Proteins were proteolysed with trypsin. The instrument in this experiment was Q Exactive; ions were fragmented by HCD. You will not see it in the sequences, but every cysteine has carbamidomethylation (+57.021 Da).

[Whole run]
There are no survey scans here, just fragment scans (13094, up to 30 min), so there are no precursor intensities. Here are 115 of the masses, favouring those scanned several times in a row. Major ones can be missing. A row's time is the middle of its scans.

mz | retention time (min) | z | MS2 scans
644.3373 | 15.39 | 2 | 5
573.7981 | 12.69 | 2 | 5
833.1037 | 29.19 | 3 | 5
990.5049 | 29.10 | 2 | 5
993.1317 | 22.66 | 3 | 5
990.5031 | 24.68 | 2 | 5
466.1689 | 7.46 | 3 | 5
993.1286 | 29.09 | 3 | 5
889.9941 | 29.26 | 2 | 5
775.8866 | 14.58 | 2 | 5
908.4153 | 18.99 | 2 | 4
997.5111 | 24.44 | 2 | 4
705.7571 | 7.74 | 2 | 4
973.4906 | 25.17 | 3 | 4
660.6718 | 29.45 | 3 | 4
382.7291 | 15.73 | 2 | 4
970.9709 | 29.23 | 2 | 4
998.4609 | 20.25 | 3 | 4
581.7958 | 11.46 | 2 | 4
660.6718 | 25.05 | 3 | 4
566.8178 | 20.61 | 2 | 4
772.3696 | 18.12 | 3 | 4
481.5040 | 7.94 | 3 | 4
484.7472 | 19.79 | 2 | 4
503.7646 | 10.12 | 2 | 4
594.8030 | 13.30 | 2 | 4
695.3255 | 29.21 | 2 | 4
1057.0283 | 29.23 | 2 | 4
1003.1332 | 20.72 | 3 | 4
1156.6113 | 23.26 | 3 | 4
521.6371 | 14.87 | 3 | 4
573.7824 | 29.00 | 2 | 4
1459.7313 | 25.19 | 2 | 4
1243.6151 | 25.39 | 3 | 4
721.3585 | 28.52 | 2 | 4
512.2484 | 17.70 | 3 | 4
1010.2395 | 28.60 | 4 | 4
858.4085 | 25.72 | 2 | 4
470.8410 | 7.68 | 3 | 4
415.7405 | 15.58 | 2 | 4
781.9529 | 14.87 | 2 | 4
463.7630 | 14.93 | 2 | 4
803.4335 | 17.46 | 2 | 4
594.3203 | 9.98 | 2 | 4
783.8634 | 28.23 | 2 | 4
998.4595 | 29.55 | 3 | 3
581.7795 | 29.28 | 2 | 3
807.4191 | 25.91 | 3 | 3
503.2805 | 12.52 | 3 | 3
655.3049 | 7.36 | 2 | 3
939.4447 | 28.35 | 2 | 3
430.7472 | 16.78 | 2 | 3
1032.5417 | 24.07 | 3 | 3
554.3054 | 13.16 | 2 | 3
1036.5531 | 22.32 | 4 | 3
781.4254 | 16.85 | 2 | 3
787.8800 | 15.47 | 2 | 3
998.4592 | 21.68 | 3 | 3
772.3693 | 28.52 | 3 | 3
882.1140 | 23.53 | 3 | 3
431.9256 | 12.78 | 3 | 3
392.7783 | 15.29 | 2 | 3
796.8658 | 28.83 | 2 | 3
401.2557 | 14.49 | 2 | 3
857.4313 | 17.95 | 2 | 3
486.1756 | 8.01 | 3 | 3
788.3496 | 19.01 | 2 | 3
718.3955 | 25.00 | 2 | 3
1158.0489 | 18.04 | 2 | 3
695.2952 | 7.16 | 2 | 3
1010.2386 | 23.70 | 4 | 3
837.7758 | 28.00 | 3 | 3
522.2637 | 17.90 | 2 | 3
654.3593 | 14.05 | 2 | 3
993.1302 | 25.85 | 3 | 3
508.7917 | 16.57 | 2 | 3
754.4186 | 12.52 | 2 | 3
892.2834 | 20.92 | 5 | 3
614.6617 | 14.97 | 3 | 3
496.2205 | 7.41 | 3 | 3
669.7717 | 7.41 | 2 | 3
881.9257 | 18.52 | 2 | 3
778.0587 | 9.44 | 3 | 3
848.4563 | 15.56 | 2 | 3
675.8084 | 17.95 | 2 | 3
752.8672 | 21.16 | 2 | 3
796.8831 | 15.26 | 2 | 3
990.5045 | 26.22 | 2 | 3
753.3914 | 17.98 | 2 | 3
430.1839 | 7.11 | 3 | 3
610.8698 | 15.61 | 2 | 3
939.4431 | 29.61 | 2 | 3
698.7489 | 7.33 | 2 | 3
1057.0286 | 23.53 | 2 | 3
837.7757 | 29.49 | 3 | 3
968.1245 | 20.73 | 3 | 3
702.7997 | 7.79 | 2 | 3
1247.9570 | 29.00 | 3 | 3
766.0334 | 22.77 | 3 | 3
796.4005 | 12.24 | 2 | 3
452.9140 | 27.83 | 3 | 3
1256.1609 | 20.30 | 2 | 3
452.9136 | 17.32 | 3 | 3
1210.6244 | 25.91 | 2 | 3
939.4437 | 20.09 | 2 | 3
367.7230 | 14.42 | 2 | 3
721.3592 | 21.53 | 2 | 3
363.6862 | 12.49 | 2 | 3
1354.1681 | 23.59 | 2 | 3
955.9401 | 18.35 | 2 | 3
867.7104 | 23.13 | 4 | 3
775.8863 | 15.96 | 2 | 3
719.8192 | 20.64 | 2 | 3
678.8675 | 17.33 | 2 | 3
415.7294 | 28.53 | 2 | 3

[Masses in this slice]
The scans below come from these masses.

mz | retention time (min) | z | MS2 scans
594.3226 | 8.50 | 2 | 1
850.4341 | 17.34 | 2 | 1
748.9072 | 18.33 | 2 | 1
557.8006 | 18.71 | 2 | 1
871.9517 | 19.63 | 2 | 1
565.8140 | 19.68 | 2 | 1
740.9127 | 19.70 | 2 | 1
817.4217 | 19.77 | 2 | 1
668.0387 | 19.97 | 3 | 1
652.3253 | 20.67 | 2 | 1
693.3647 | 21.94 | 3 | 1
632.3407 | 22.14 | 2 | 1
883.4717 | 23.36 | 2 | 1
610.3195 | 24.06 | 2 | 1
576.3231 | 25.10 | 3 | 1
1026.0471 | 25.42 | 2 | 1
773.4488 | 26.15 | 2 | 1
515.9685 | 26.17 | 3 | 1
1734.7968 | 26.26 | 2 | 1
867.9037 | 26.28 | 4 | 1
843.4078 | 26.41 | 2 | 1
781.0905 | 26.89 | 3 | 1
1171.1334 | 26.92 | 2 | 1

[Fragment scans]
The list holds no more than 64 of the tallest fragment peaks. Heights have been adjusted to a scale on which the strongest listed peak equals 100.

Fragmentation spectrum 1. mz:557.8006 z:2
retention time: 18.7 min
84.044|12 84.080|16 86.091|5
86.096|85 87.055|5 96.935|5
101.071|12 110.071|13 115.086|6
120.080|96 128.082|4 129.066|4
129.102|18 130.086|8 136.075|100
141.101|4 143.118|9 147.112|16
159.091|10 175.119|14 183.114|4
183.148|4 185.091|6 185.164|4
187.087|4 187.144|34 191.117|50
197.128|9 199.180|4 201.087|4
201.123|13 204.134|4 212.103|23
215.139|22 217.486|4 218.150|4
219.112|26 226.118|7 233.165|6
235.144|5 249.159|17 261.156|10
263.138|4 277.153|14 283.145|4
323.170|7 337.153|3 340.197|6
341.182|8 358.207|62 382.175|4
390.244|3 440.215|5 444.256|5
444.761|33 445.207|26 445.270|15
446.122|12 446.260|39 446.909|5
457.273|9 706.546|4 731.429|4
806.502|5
Proposed peptides:
  AFYLYVPNK, 0.99
Ions assigned:
m/z 84.080: immonium K-NH3
m/z 86.096: immonium L/I
m/z 87.055: immonium N
m/z 120.080: immonium F
m/z 129.102: y1-H2O
m/z 130.086: y1-NH3
m/z 136.075: immonium Y
m/z 147.112: y1
m/z 191.117: a2
m/z 197.128: int VP
m/z 212.103: int PN
m/z 219.112: b2
m/z 235.144: int YV-CO
m/z 249.159: int YL-CO
m/z 261.156: y2
m/z 263.138: int YV
m/z 277.153: int YL
m/z 340.197: y3-H2O
m/z 341.182: y3-NH3
m/z 358.207: y3
m/z 382.175: b3
m/z 440.215: int YLY
m/z 457.273: y4

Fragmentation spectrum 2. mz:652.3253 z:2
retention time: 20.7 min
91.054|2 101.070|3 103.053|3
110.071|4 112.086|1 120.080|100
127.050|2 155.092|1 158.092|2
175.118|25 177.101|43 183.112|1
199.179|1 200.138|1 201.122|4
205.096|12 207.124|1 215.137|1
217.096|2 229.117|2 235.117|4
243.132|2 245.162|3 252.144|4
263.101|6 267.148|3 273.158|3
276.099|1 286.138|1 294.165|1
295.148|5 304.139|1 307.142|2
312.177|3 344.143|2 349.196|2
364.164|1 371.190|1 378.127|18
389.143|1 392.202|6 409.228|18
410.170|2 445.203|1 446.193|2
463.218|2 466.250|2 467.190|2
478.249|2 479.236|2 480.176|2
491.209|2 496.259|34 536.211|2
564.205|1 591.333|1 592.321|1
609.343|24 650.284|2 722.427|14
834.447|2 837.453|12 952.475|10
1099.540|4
Proposed peptides:
  GFFDDLISPHR, 0.99
Ions assigned:
m/z 110.071: immonium H
m/z 112.086: immonium R-NH3
m/z 120.080: immonium F
m/z 158.092: y1-NH3
m/z 175.118: y1
m/z 177.101: a2
m/z 183.112: int IS-H2O
m/z 201.122: int IS
m/z 205.096: b2
m/z 207.124: int PH-CO
m/z 229.117: int DL
m/z 235.117: int PH
m/z 263.101: int FD
m/z 294.165: y2-H2O
m/z 295.148: y2-NH3
m/z 312.177: y2
m/z 344.143: int DDL
m/z 378.127: int FDD
m/z 392.202: y3-NH3
m/z 409.228: y3
m/z 410.170: int FFD
m/z 467.190: b4
m/z 478.249: y4-H2O
m/z 479.236: y4-NH3
m/z 491.209: int FDDL
m/z 496.259: y4
m/z 564.205: b5-H2O
m/z 591.333: y5-H2O
m/z 592.321: y5-NH3
m/z 609.343: y5
m/z 722.427: y6
m/z 837.453: y7
m/z 952.475: y8
m/z 1099.540: y9

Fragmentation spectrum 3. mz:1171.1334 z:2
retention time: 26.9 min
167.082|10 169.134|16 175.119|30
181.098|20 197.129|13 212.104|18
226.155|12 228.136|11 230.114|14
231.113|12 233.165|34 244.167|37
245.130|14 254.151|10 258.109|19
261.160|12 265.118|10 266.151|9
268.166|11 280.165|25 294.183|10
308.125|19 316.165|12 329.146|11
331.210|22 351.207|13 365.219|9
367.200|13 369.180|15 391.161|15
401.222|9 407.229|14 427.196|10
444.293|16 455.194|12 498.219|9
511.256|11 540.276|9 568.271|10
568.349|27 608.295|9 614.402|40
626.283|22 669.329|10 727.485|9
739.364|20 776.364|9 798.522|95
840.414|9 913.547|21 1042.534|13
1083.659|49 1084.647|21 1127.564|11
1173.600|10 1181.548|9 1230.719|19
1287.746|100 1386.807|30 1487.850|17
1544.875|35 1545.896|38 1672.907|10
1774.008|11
Proposed peptides:
  FISGYTQGTVGFGLDAIGLLGVR, 0.99
Ions assigned:
m/z 175.119: y1
m/z 212.104: int TQ-H2O
m/z 230.114: int TQ
m/z 233.165: a2
m/z 261.160: b2
m/z 265.118: int YT
m/z 308.125: int SGY
m/z 331.210: y3
m/z 444.293: y4
m/z 568.271: b5
m/z 614.402: y6
m/z 669.329: b6
m/z 727.485: y7
m/z 798.522: y8
m/z 913.547: y9
m/z 1083.659: y11
m/z 1230.719: y12
m/z 1287.746: y13
m/z 1386.807: y14
m/z 1487.850: y15
m/z 1544.875: y16
m/z 1774.008: y18

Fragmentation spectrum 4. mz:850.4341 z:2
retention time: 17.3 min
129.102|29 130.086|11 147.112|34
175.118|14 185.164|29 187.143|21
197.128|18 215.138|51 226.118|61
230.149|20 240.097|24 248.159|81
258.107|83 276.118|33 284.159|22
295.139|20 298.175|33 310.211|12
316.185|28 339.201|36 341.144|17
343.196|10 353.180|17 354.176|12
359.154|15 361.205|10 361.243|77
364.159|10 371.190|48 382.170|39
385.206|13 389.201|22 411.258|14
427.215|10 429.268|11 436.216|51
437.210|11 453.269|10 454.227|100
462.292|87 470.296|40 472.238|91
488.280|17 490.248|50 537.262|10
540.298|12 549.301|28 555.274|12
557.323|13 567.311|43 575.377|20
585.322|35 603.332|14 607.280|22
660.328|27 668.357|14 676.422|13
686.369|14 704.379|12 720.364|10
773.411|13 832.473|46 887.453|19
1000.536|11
Proposed peptides:
  LVGNDNSLNIGDEIAR, 0.90
Ions assigned:
m/z 175.118: y1
m/z 185.164: a2
m/z 488.280: y4
m/z 660.328: y6
m/z 773.411: y7
m/z 887.453: y8
m/z 1000.536: y9

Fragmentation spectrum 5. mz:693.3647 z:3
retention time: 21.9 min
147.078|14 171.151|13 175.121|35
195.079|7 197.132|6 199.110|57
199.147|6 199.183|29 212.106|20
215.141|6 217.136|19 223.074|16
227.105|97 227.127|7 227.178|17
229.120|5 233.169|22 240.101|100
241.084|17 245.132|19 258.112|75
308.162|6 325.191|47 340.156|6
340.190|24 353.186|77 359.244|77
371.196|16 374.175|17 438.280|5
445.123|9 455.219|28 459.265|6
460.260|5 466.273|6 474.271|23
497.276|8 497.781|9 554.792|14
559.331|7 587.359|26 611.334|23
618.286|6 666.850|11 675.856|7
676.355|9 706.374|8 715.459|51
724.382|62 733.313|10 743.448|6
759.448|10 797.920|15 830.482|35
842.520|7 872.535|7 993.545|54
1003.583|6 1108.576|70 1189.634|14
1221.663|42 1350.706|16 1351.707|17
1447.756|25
Proposed peptides:
  EQIIFPEIDYDKIDALR, 0.99
Ions assigned:
m/z 175.121: y1
m/z 199.110: int PE-CO
m/z 199.183: int II-CO
m/z 217.136: int FP-CO
m/z 227.105: int PE
m/z 227.178: int II
m/z 229.120: int ID
m/z 240.101: b2-H2O
m/z 241.084: b2-NH3
m/z 245.132: int FP
m/z 258.112: b2
m/z 340.190: int PEI
m/z 353.186: b3-H2O
m/z 359.244: y3
m/z 371.196: b3
m/z 374.175: int FPE
m/z 455.219: int PEID
m/z 466.273: b4-H2O
m/z 474.271: y4
m/z 497.276: y8++
m/z 497.781: y8++ iso1
m/z 554.792: y9++
m/z 587.359: y5
m/z 611.334: y10++
m/z 618.286: int PEIDY
m/z 666.850: y11-H2O++
m/z 675.856: y11++
m/z 676.355: y11++ iso1
m/z 715.459: y6
m/z 724.382: y12++
m/z 733.313: int PEIDYD
m/z 797.920: y13++
m/z 830.482: y7
m/z 993.545: y8
m/z 1108.576: y9
m/z 1221.663: y10
m/z 1350.706: y11
m/z 1351.707: y11 iso1
m/z 1447.756: y12

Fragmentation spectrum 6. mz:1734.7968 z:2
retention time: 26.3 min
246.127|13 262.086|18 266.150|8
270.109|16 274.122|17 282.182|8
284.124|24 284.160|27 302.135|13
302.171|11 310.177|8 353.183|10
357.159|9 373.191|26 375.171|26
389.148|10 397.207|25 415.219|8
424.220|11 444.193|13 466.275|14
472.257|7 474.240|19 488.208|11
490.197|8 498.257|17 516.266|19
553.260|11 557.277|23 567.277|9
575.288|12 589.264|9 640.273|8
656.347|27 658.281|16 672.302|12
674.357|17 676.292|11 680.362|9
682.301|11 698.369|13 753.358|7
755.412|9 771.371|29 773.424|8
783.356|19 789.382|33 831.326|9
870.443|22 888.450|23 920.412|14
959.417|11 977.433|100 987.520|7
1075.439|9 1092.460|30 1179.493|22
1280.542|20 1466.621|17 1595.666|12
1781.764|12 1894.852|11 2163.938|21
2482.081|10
Proposed peptides:
  DVSLTCLVVGFNPGDISVEWTSN(deam)GHTEENYK, 0.99
Ions assigned:
m/z 246.127: int CL-CO
m/z 262.086: int TC
m/z 270.109: int PGD
m/z 274.122: int CL
m/z 284.124: b3-H2O
m/z 284.160: int SLT-H2O
m/z 302.135: b3
m/z 302.171: int SLT
m/z 310.177: y2
m/z 357.159: int LTC-H2O
m/z 373.191: int CLV
m/z 375.171: int LTC
m/z 397.207: b4-H2O
m/z 415.219: b4
m/z 424.220: y3
m/z 472.257: int CLVV
m/z 474.240: int TCLV
m/z 490.197: int WTSN(deam)
m/z 498.257: b5-H2O
m/z 516.266: b5
m/z 553.260: y4
m/z 658.281: b6-H2O
m/z 676.292: b6
m/z 682.301: y5
m/z 771.371: b7-H2O
m/z 783.356: y6
m/z 789.382: b7
m/z 870.443: b8-H2O
m/z 888.450: b8
m/z 920.412: y7
m/z 959.417: y8-H2O
m/z 977.433: y8
m/z 987.520: b9
m/z 1075.439: y9-NH3
m/z 1092.460: y9
m/z 1179.493: y10
m/z 1280.542: y11
m/z 1466.621: y12
m/z 1595.666: y13
m/z 1781.764: y15
m/z 1894.852: y16
m/z 2163.938: y19
m/z 2482.081: y22

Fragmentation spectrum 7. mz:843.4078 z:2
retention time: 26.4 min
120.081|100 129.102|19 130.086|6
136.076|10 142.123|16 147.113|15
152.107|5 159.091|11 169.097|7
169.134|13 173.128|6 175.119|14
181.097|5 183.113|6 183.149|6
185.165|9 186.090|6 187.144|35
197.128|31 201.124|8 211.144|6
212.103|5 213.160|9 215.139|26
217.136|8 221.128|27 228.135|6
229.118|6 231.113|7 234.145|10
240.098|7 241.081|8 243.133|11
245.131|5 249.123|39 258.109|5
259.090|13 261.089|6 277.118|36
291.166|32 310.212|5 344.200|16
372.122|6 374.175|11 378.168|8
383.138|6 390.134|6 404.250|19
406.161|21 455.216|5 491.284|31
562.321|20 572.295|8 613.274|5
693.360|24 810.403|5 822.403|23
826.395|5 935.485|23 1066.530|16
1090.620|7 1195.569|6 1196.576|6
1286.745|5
Proposed peptides:
  ITFEEMLEMASLGSK, 0.99
Ions assigned:
m/z 120.081: immonium F
m/z 129.102: y1-H2O
m/z 130.086: y1-NH3
m/z 147.113: y1
m/z 173.128: int SL-CO
m/z 183.113: int SL-H2O
m/z 187.144: a2
m/z 197.128: b2-H2O
m/z 201.124: int SL
m/z 215.139: b2
m/z 217.136: int ML-CO
m/z 221.128: int TF-CO
m/z 231.113: int TF-H2O
m/z 234.145: y2
m/z 243.133: int LE
m/z 245.131: int ML
m/z 249.123: int TF
m/z 261.089: int EM
m/z 277.118: int FE
m/z 291.166: y3
m/z 344.200: b3-H2O
m/z 372.122: int EEM-H2O
m/z 374.175: int EML
m/z 378.168: int TFE
m/z 390.134: int EEM
m/z 404.250: y4
m/z 406.161: int FEE
m/z 491.284: y5
m/z 562.321: y6
m/z 693.360: y7
m/z 822.403: y8
m/z 935.485: y9
m/z 1066.530: y10
m/z 1195.569: y11
m/z 1196.576: y11 iso1

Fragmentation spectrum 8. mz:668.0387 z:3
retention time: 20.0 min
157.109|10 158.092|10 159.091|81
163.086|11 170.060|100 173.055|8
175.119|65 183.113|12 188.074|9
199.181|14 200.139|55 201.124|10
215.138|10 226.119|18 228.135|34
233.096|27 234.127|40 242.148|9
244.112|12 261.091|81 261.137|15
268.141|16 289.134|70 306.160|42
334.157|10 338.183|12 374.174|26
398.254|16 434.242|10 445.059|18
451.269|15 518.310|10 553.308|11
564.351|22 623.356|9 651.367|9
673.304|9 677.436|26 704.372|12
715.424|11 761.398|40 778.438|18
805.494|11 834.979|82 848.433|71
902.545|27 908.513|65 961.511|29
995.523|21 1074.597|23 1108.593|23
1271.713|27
Proposed peptides:
  WFLQRPGQSPQLLIYR, 0.99
Ions assigned:
m/z 157.109: y1-H2O
m/z 158.092: y1-NH3
m/z 159.091: immonium W
m/z 175.119: y1
m/z 306.160: a2
m/z 334.157: b2
m/z 338.183: y2
m/z 398.254: int LQR
m/z 434.242: y3-NH3
m/z 451.269: y3
m/z 564.351: y4
m/z 677.436: y5
m/z 778.438: y13++
m/z 805.494: y6
m/z 834.979: y14++
m/z 902.545: y7
m/z 908.513: y15++
m/z 995.523: b8-H2O
m/z 1271.713: y11

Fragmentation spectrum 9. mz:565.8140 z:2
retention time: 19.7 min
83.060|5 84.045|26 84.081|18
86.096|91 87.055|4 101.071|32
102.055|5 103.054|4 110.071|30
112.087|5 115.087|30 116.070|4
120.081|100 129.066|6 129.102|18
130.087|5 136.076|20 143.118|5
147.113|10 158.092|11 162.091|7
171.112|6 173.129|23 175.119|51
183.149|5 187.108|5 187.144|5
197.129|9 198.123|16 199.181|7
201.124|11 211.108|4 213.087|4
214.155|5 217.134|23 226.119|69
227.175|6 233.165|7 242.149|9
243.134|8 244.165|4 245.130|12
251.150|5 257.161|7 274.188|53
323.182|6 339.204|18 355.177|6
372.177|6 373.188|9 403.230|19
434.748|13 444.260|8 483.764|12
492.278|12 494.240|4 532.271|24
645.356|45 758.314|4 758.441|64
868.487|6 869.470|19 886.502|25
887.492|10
Proposed peptides:
  FPQLLEEVR, 0.99
Ions assigned:
m/z 84.045: immonium E-H2O
m/z 86.096: immonium L/I
m/z 101.071: immonium Q
m/z 102.055: immonium E
m/z 112.087: immonium R-NH3
m/z 120.081: immonium F
m/z 158.092: y1-NH3
m/z 175.119: y1
m/z 198.123: int PQ-CO
m/z 199.181: int LL-CO
m/z 214.155: int QL-CO
m/z 217.134: a2
m/z 226.119: int PQ
m/z 227.175: int LL
m/z 242.149: int QL
m/z 243.134: int LE
m/z 245.130: b2
m/z 257.161: y2-NH3
m/z 274.188: y2
m/z 323.182: y5++
m/z 339.204: int PQL
m/z 355.177: b3-H2O
m/z 372.177: int LEE
m/z 373.188: b3
m/z 403.230: y3
m/z 434.748: y7-H2O++
m/z 483.764: y8-NH3++
m/z 492.278: y8++
m/z 532.271: y4
m/z 645.356: y5
m/z 758.441: y6
m/z 868.487: y7-H2O
m/z 869.470: y7-NH3
m/z 886.502: y7

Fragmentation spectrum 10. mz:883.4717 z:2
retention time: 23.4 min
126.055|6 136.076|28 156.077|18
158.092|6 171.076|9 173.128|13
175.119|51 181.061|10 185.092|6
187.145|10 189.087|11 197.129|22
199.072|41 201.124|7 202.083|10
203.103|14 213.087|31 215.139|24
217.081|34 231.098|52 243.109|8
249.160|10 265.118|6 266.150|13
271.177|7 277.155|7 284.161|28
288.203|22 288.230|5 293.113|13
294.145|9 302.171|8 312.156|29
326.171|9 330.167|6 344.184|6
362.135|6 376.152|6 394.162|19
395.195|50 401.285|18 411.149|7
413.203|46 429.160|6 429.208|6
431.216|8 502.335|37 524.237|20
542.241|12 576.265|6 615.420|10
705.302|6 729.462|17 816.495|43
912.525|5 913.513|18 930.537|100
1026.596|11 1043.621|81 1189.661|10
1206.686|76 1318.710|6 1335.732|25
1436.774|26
Proposed peptides: not identified

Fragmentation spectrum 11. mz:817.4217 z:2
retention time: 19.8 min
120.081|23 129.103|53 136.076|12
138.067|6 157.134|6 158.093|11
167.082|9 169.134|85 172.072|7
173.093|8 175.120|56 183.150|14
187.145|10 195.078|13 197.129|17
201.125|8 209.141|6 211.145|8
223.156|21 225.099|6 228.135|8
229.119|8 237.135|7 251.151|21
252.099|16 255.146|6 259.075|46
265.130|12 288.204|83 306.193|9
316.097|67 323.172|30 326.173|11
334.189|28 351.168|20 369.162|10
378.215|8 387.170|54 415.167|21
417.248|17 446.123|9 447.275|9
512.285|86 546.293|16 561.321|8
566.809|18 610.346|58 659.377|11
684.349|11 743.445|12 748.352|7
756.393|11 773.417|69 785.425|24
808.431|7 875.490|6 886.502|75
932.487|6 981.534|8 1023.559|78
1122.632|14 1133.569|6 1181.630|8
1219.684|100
Proposed peptides:
  (pyro)-QM(ox)GVPVHINIEEIR, 0.99
Ions assigned:
m/z 158.093: y1-NH3
m/z 169.134: int VP-CO
m/z 175.120: y1
m/z 195.078: b2-CH4SO
m/z 197.129: int VP
m/z 209.141: int VH-CO
m/z 223.156: int HI-CO
m/z 228.135: int IN
m/z 237.135: int VH
m/z 251.151: int HI
m/z 252.099: b3-CH4SO
m/z 259.075: b2
m/z 288.204: y2
m/z 316.097: b3
m/z 334.189: int PVH
m/z 351.168: b4-CH4SO
m/z 387.170: a4
m/z 415.167: b4
m/z 417.248: y3
m/z 447.275: int PVHI
m/z 512.285: y8++
m/z 546.293: y4
m/z 610.346: y10++
m/z 659.377: y5
m/z 684.349: b7-CH4SO
m/z 748.352: b7
m/z 756.393: y6-NH3
m/z 773.417: y6
m/z 785.425: parent-CH4SO++
m/z 886.502: y7
m/z 1023.559: y8
m/z 1122.632: y9
m/z 1219.684: y10

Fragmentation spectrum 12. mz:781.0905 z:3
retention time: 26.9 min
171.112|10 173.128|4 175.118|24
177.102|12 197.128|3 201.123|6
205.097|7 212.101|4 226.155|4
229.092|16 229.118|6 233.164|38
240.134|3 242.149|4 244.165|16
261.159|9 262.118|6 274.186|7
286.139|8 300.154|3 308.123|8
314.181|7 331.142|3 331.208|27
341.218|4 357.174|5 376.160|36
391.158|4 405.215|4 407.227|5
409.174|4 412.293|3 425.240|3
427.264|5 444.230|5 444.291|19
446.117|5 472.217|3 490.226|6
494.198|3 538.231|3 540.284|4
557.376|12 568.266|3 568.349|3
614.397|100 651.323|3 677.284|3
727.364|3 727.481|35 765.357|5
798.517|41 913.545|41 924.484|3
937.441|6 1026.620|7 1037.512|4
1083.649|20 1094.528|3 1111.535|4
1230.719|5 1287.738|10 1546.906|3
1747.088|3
The same neutral mass as scan 3, at another charge and at about the same time. Shared peaks include that scan's y4, y6, y7, y8, y9, y11, y12 and y13.
Proposed peptides:
  FISGYTQGTVGFGLDAIGLLGVR, 0.99
Ions assigned:
m/z 171.112: int GL
m/z 173.128: int IS-CO
m/z 175.118: y1
m/z 177.102: int GF-CO
m/z 201.123: int IS
m/z 205.097: int GF
m/z 229.118: int LD
m/z 233.164: a2
m/z 242.149: int AIG
m/z 261.159: b2
m/z 262.118: int GFG
m/z 274.186: y2
m/z 286.139: int GLD
m/z 300.154: int LDA
m/z 308.123: int SGY
m/z 314.181: y3-NH3
m/z 331.208: y3
m/z 341.218: int GLLG
m/z 357.174: int GLDA
m/z 405.215: b4
m/z 427.264: y4-NH3
m/z 444.291: y4
m/z 557.376: y5
m/z 614.397: y6
m/z 727.481: y7
m/z 798.517: y8
m/z 913.545: y9
m/z 937.441: b9-H2O
m/z 1026.620: y10
m/z 1083.649: y11
m/z 1111.535: b11
m/z 1230.719: y12
m/z 1287.738: y13

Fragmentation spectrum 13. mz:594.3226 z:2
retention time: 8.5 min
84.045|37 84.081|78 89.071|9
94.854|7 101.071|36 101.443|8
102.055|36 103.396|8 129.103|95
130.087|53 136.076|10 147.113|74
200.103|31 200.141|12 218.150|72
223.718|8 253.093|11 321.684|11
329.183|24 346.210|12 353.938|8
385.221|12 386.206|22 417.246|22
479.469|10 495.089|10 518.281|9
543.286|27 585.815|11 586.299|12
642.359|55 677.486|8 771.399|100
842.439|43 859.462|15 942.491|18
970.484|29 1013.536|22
Proposed peptides:
  RVEASVEAQAK, 0.99
Ions assigned:
m/z 84.045: immonium E-H2O
m/z 84.081: immonium K-NH3
m/z 101.071: immonium Q
m/z 102.055: immonium E
m/z 129.103: y1-H2O
m/z 130.087: y1-NH3
m/z 147.113: y1
m/z 200.103: int AQ
m/z 200.141: y2-H2O
m/z 218.150: y2
m/z 321.684: b6++
m/z 329.183: y3-NH3
m/z 346.210: y3
m/z 385.221: b3
m/z 386.206: b7++
m/z 417.246: y4
m/z 543.286: b5
m/z 585.815: parent-NH3++
m/z 642.359: b6
m/z 771.399: b7
m/z 842.439: b8
m/z 1013.536: y10-H2O

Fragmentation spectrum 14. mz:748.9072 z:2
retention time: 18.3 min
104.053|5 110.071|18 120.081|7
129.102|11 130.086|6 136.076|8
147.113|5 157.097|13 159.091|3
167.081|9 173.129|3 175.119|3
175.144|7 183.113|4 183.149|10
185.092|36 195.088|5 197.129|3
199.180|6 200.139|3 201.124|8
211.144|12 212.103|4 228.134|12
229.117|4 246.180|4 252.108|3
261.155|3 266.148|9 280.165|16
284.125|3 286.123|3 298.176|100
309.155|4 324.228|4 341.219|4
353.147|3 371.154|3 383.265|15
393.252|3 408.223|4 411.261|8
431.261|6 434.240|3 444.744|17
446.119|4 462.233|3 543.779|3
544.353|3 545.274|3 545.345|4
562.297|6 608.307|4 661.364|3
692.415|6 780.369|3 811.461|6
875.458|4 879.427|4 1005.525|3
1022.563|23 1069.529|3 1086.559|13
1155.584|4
Proposed peptides:
  SPLIPNGPLM(ox)VTNK, 0.99
Ions assigned:
m/z 104.053: immonium M
m/z 129.102: y1-H2O
m/z 130.086: y1-NH3
m/z 147.113: y1
m/z 157.097: a2
m/z 167.081: b2-H2O
m/z 173.129: int VT-CO
m/z 183.113: int VT-H2O
m/z 183.149: int PL-CO
m/z 185.092: b2
m/z 201.124: int VT
m/z 211.144: int PL
m/z 212.103: int PN
m/z 261.155: y2
m/z 280.165: b3-H2O
m/z 298.176: b3
m/z 324.228: int PLI
m/z 383.265: a4
m/z 393.252: b4-H2O
m/z 411.261: b4
m/z 543.779: y10++
m/z 608.307: y5
m/z 661.364: b7-H2O
m/z 811.461: y8-CH4SO
m/z 875.458: y8
m/z 1022.563: y10-CH4SO
m/z 1069.529: y10-NH3
m/z 1086.559: y10

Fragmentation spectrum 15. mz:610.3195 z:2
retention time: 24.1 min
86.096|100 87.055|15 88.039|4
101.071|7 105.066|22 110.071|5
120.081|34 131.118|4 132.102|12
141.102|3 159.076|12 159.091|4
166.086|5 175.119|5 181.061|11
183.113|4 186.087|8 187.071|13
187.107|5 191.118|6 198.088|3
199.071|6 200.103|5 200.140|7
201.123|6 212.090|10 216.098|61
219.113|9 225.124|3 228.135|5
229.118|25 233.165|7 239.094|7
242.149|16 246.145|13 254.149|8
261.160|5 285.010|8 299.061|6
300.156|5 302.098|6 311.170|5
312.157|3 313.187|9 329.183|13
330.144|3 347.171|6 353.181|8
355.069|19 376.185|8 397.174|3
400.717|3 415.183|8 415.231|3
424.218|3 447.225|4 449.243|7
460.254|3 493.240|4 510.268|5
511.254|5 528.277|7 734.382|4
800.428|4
Proposed peptides:
  SQLQAFLDANI, 0.99
Ions assigned:
m/z 86.096: immonium L/I
m/z 87.055: immonium N
m/z 88.039: immonium D
m/z 101.071: immonium Q
m/z 120.081: immonium F
m/z 132.102: y1
m/z 159.076: int DA-CO
m/z 186.087: int AN
m/z 187.071: int DA
m/z 191.118: int AF-CO
m/z 198.088: b2-H2O
m/z 199.071: b2-NH3
m/z 200.103: int QA
m/z 216.098: b2
m/z 219.113: int AF
m/z 228.135: y2-H2O
m/z 229.118: y2-NH3
m/z 233.165: int FL-CO
m/z 242.149: int QL
m/z 246.145: y2
m/z 261.160: int FL
m/z 300.156: y3-NH3
m/z 311.170: b3-H2O
m/z 312.157: b3-NH3
m/z 313.187: int LQA
m/z 329.183: b3
m/z 347.171: int QAF
m/z 376.185: int FLD
m/z 415.183: y4-NH3
m/z 447.225: int AFLD
m/z 460.254: int LQAF
m/z 510.268: b5-H2O
m/z 511.254: b5-NH3
m/z 528.277: b5

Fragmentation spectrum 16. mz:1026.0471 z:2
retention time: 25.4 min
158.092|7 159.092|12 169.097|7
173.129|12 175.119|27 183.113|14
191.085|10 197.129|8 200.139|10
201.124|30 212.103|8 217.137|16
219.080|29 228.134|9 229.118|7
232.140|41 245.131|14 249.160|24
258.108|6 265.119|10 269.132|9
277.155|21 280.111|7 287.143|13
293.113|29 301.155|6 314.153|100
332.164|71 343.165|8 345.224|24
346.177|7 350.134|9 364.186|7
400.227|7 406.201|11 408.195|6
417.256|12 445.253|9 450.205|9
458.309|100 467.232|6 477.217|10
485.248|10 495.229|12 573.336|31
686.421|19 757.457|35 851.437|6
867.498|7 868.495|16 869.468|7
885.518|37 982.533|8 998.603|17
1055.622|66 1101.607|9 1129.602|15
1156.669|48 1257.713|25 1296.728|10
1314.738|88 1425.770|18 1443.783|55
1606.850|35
Proposed peptides:
  ISMLYEGTTGIQALDLLGR, 0.99
Ions assigned:
m/z 158.092: y1-NH3
m/z 173.129: a2
m/z 175.119: y1
m/z 183.113: b2-H2O
m/z 191.085: int SM-CO
m/z 201.124: b2
m/z 217.137: int ML-CO
m/z 219.080: int SM
m/z 229.118: int LD
m/z 232.140: y2
m/z 245.131: int ML
m/z 249.160: int LY-CO
m/z 265.119: int YE-CO
m/z 277.155: int LY
m/z 293.113: int YE
m/z 314.153: b3-H2O
m/z 332.164: b3
m/z 345.224: y3
m/z 350.134: int YEG
m/z 408.195: int MLY
m/z 417.256: a4
m/z 445.253: b4
m/z 458.309: y4
m/z 495.229: int SMLY
m/z 573.336: y5
m/z 686.421: y6
m/z 757.457: y7
m/z 867.498: y8-H2O
m/z 868.495: y8-NH3
m/z 885.518: y8
m/z 998.603: y9
m/z 1055.622: y10
m/z 1156.669: y11
m/z 1257.713: y12
m/z 1296.728: y13-H2O
m/z 1314.738: y13
m/z 1425.770: y14-H2O
m/z 1443.783: y14
m/z 1606.850: y15

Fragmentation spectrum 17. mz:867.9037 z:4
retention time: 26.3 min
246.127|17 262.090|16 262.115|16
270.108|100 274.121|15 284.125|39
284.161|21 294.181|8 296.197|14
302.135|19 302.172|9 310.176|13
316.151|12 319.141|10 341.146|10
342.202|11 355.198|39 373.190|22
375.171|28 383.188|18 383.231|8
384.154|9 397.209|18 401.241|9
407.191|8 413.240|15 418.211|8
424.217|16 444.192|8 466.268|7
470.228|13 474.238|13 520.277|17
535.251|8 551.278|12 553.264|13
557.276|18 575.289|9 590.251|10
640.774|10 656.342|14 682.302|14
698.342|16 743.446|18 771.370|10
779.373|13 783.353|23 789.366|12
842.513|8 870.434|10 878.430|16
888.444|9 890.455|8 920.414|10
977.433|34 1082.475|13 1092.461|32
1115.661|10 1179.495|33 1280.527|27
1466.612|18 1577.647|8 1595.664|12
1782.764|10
The same neutral mass as scan 6, at another charge and at about the same time. The peaks in common include scan 6's y6, y7, y8, y9, y10, y11, y12 and y13.
Proposed peptides:
  DVSLTCLVVGFNPGDISVEWTSN(deam)GHTEENYK, 0.99
Ions assigned:
m/z 246.127: int CL-CO
m/z 270.108: int PGD
m/z 274.121: int CL
m/z 284.125: b3-H2O
m/z 284.161: int SLT-H2O
m/z 302.135: b3
m/z 302.172: int SLT
m/z 310.176: y2
m/z 316.151: int DIS
m/z 319.141: int GFN
m/z 373.190: int CLV
m/z 375.171: int LTC
m/z 384.154: int NPGD
m/z 397.209: b4-H2O
m/z 401.241: int VSLT
m/z 407.191: y3-NH3
m/z 418.211: int VGFN
m/z 424.217: y3
m/z 470.228: int PGDIS
m/z 474.238: int TCLV
m/z 535.251: y4-H2O
m/z 553.264: y4
m/z 590.251: y10++
m/z 640.774: y11++
m/z 682.302: y5
m/z 771.370: b7-H2O
m/z 783.353: y6
m/z 870.434: b8-H2O
m/z 888.444: b8
m/z 920.414: y7
m/z 977.433: y8
m/z 1082.475: y19++
m/z 1092.461: y9
m/z 1179.495: y10
m/z 1280.527: y11
m/z 1466.612: y12
m/z 1577.647: y13-H2O
m/z 1595.664: y13

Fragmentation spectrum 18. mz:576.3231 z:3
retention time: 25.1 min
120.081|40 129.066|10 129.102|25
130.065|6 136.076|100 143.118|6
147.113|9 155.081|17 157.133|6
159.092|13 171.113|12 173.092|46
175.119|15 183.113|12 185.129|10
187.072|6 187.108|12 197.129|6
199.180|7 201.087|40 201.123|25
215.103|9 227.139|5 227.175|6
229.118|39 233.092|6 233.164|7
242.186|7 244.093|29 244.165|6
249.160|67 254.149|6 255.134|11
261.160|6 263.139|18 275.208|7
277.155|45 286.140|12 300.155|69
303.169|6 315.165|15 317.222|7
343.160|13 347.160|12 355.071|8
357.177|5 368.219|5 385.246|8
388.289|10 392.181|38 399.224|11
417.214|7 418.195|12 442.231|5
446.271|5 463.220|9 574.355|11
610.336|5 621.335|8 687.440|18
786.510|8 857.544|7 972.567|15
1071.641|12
Proposed peptides:
  AEIGADVVDAVLADLKK, 0.99
Ions assigned:
m/z 129.102: y1-H2O
m/z 147.113: y1
m/z 173.092: a2
m/z 201.087: b2
m/z 275.208: y2
m/z 385.246: y7-NH3++
m/z 388.289: y3
m/z 442.231: b5
m/z 574.355: y5
m/z 687.440: y6
m/z 786.510: y7
m/z 857.544: y8
m/z 972.567: y9
m/z 1071.641: y10

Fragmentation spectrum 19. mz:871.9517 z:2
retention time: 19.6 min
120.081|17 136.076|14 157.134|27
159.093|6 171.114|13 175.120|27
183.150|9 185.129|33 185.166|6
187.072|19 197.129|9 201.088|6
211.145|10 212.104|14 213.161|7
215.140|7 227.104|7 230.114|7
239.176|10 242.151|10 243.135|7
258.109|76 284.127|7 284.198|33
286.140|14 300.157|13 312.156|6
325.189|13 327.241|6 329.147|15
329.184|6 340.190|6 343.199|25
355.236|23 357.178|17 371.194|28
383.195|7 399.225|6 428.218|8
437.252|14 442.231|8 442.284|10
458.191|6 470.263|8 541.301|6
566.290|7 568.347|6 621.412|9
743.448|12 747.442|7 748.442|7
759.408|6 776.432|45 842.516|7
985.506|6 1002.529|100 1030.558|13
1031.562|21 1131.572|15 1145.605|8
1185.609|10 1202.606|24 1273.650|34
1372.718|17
Proposed peptides:
  ADAIVAAEPEPLEYVR, 0.99
Ions assigned:
m/z 136.076: immonium Y
m/z 157.134: int AI-CO
m/z 171.114: int VA
m/z 175.120: y1
m/z 183.150: int PL-CO
m/z 185.129: int AI
m/z 185.166: int IV-CO
m/z 187.072: b2
m/z 201.088: int AE
m/z 211.145: int PL
m/z 213.161: int IV
m/z 215.140: int LE-CO
m/z 227.104: int EP
m/z 230.114: a3
m/z 242.151: int VAA
m/z 243.135: int LE
m/z 258.109: b3
m/z 284.198: int AIV
m/z 300.157: int DAI
m/z 340.190: int EPL
m/z 343.199: a4
m/z 355.236: int AIVA
m/z 371.194: b4
m/z 399.225: int DAIV
m/z 437.252: y3
m/z 470.263: b5
m/z 541.301: b6
m/z 566.290: y4
m/z 759.408: y6-NH3
m/z 776.432: y6
m/z 985.506: y8-NH3
m/z 1002.529: y8
m/z 1131.572: y9
m/z 1202.606: y10
m/z 1273.650: y11
m/z 1372.718: y12

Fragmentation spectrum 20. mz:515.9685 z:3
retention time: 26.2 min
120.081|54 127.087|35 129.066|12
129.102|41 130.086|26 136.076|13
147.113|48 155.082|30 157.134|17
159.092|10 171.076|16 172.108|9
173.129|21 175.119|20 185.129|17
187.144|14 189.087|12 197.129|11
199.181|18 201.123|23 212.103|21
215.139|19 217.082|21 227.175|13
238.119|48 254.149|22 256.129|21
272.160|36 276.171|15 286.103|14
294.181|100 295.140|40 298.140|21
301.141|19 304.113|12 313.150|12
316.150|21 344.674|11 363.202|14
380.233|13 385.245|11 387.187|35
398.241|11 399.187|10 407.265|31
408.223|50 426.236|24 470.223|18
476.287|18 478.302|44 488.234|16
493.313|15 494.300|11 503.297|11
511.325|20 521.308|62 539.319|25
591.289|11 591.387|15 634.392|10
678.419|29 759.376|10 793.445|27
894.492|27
Proposed peptides:
  GPGTLLITDSLAIFK, 0.99
Ions assigned:
m/z 120.081: immonium F
m/z 127.087: a2
m/z 129.102: y1-H2O
m/z 130.086: y1-NH3
m/z 147.113: y1
m/z 155.082: b2
m/z 157.134: int LA-CO
m/z 173.129: int SL-CO
m/z 185.129: int LA
m/z 187.144: int TL-CO
m/z 189.087: int TD-CO
m/z 197.129: int TL-H2O
m/z 199.181: int LL-CO
m/z 201.123: int SL
m/z 212.103: b3
m/z 215.139: int TL
m/z 217.082: int TD
m/z 227.175: int LL
m/z 238.119: int PGT-H2O
m/z 254.149: int GTL-H2O
m/z 256.129: int PGT
m/z 272.160: int GTL
m/z 276.171: y2-H2O
m/z 286.103: int TDS-H2O
m/z 294.181: y2
m/z 295.140: b4-H2O
m/z 298.140: int DSL-H2O
m/z 304.113: int TDS
m/z 313.150: b4
m/z 316.150: int DSL
m/z 385.245: int GTLL
m/z 387.187: int DSLA
m/z 398.241: a5
m/z 407.265: y3
m/z 408.223: b5-H2O
m/z 426.236: b5
m/z 478.302: y4
m/z 511.325: a6
m/z 521.308: b6-H2O
m/z 539.319: b6
m/z 591.387: y5
m/z 634.392: b7-H2O
m/z 678.419: y6
m/z 793.445: y7
m/z 894.492: y8

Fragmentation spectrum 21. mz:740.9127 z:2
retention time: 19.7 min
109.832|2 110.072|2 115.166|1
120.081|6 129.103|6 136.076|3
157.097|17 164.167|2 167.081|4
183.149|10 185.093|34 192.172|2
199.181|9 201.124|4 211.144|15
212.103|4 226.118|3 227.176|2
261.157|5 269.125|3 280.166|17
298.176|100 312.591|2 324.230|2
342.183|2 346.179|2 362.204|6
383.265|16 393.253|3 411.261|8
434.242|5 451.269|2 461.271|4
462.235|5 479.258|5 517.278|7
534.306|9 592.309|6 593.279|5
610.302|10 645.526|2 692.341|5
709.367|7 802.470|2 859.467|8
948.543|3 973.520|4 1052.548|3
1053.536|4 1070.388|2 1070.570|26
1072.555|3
Against scan 14, the neutral mass is about 15.99 Da lighter. The peaks in common include scan 14's b2, b3, b4 and y2. Moved by the same mass: that scan's y5 to 592.309, y8 to 859.467, y10 to 1070.570.
Proposed peptides:
  SPLIPNGPLMVTNK, 0.99
Ions assigned:
m/z 129.103: y1-H2O
m/z 157.097: a2
m/z 167.081: b2-H2O
m/z 183.149: int PL-CO
m/z 185.093: b2
m/z 199.181: int LI-CO
m/z 201.124: int VT
m/z 211.144: int PL
m/z 212.103: int PN
m/z 227.176: int LI
m/z 261.157: y2
m/z 269.125: int PNG
m/z 280.166: b3-H2O
m/z 298.176: b3
m/z 324.230: int PLI
m/z 342.183: int PLM
m/z 362.204: y3
m/z 383.265: a4
m/z 393.253: b4-H2O
m/z 411.261: b4
m/z 461.271: y4
m/z 592.309: y5
m/z 610.302: int PNGPLM
m/z 859.467: y8
m/z 973.520: y9
m/z 1052.548: y10-H2O
m/z 1053.536: y10-NH3
m/z 1070.570: y10

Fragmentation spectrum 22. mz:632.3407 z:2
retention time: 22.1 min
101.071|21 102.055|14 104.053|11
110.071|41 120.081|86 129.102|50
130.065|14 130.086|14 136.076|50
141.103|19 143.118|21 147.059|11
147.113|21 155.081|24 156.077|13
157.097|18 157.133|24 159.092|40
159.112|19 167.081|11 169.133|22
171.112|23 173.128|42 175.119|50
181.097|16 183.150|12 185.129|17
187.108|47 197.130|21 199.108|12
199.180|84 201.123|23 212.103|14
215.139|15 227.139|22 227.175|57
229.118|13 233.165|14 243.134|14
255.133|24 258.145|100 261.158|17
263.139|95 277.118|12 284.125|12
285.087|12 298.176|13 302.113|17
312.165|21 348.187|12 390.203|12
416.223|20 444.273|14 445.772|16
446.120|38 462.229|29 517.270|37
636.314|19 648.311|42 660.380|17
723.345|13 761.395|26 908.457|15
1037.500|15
Proposed peptides:
  LLEFLMTSPGR, 0.99
Ions assigned:
m/z 102.055: immonium E
m/z 104.053: immonium M
m/z 120.081: immonium F
m/z 175.119: y1
m/z 199.180: a2
m/z 227.175: b2
m/z 312.165: y3-NH3
m/z 390.203: int LEF
m/z 416.223: y4
m/z 517.270: y5
m/z 648.311: y6
m/z 761.395: y7
m/z 908.457: y8
m/z 1037.500: y9

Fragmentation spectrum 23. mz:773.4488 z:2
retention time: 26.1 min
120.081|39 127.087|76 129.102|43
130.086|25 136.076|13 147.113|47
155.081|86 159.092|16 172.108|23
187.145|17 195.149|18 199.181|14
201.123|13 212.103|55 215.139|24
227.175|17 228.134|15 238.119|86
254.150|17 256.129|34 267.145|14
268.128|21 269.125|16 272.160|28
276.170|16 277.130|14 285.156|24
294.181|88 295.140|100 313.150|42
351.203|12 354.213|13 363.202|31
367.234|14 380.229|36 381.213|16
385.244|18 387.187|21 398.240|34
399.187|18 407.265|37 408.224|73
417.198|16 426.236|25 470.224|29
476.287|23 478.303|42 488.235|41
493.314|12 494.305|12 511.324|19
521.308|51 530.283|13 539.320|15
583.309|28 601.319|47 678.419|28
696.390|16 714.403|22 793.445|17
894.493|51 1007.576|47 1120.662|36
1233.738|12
Same neutral mass as scan 20, at another charge and at about the same time. Shared peaks include that scan's b6, y1, y2, y3, y4, y6, y7 and y8.
Proposed peptides:
  GPGTLLITDSLAIFK, 0.99
Ions assigned:
m/z 120.081: immonium F
m/z 127.087: a2
m/z 129.102: y1-H2O
m/z 130.086: y1-NH3
m/z 147.113: y1
m/z 155.081: b2
m/z 187.145: int TL-CO
m/z 199.181: int LL-CO
m/z 201.123: int SL
m/z 212.103: b3
m/z 215.139: int TL
m/z 227.175: int LL
m/z 238.119: int PGT-H2O
m/z 254.150: int GTL-H2O
m/z 256.129: int PGT
m/z 272.160: int GTL
m/z 276.170: y2-H2O
m/z 285.156: a4
m/z 294.181: y2
m/z 295.140: b4-H2O
m/z 313.150: b4
m/z 385.244: int GTLL
m/z 387.187: int DSLA
m/z 398.240: a5
m/z 407.265: y3
m/z 408.224: b5-H2O
m/z 417.198: int ITDS
m/z 426.236: b5
m/z 478.303: y4
m/z 511.324: a6
m/z 521.308: b6-H2O
m/z 539.320: b6
m/z 678.419: y6
m/z 793.445: y7
m/z 894.493: y8
m/z 1007.576: y9
m/z 1120.662: y10
m/z 1233.738: y11

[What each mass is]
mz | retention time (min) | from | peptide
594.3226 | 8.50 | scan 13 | RVEASVEAQAK
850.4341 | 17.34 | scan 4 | LVGNDNSLNIGDEIAR
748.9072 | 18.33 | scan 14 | SPLIPNGPLM(ox)VTNK
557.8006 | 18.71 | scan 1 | AFYLYVPNK
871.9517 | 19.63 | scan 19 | ADAIVAAEPEPLEYVR
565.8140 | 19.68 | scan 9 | FPQLLEEVR
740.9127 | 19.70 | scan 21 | SPLIPNGPLMVTNK
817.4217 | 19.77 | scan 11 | (pyro)-QM(ox)GVPVHINIEEIR
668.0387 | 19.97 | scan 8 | WFLQRPGQSPQLLIYR
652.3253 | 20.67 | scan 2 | GFFDDLISPHR
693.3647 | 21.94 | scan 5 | EQIIFPEIDYDKIDALR
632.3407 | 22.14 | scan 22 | LLEFLMTSPGR
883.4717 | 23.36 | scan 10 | unknown
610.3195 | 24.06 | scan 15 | SQLQAFLDANI
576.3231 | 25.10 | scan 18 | AEIGADVVDAVLADLKK
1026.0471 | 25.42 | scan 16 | ISMLYEGTTGIQALDLLGR
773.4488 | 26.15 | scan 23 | GPGTLLITDSLAIFK
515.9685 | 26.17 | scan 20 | GPGTLLITDSLAIFK
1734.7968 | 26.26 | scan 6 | DVSLTCLVVGFNPGDISVEWTSN(deam)GHTEENYK
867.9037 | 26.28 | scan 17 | DVSLTCLVVGFNPGDISVEWTSN(deam)GHTEENYK
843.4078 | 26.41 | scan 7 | ITFEEMLEMASLGSK
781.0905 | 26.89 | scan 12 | FISGYTQGTVGFGLDAIGLLGVR
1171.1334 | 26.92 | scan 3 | FISGYTQGTVGFGLDAIGLLGVR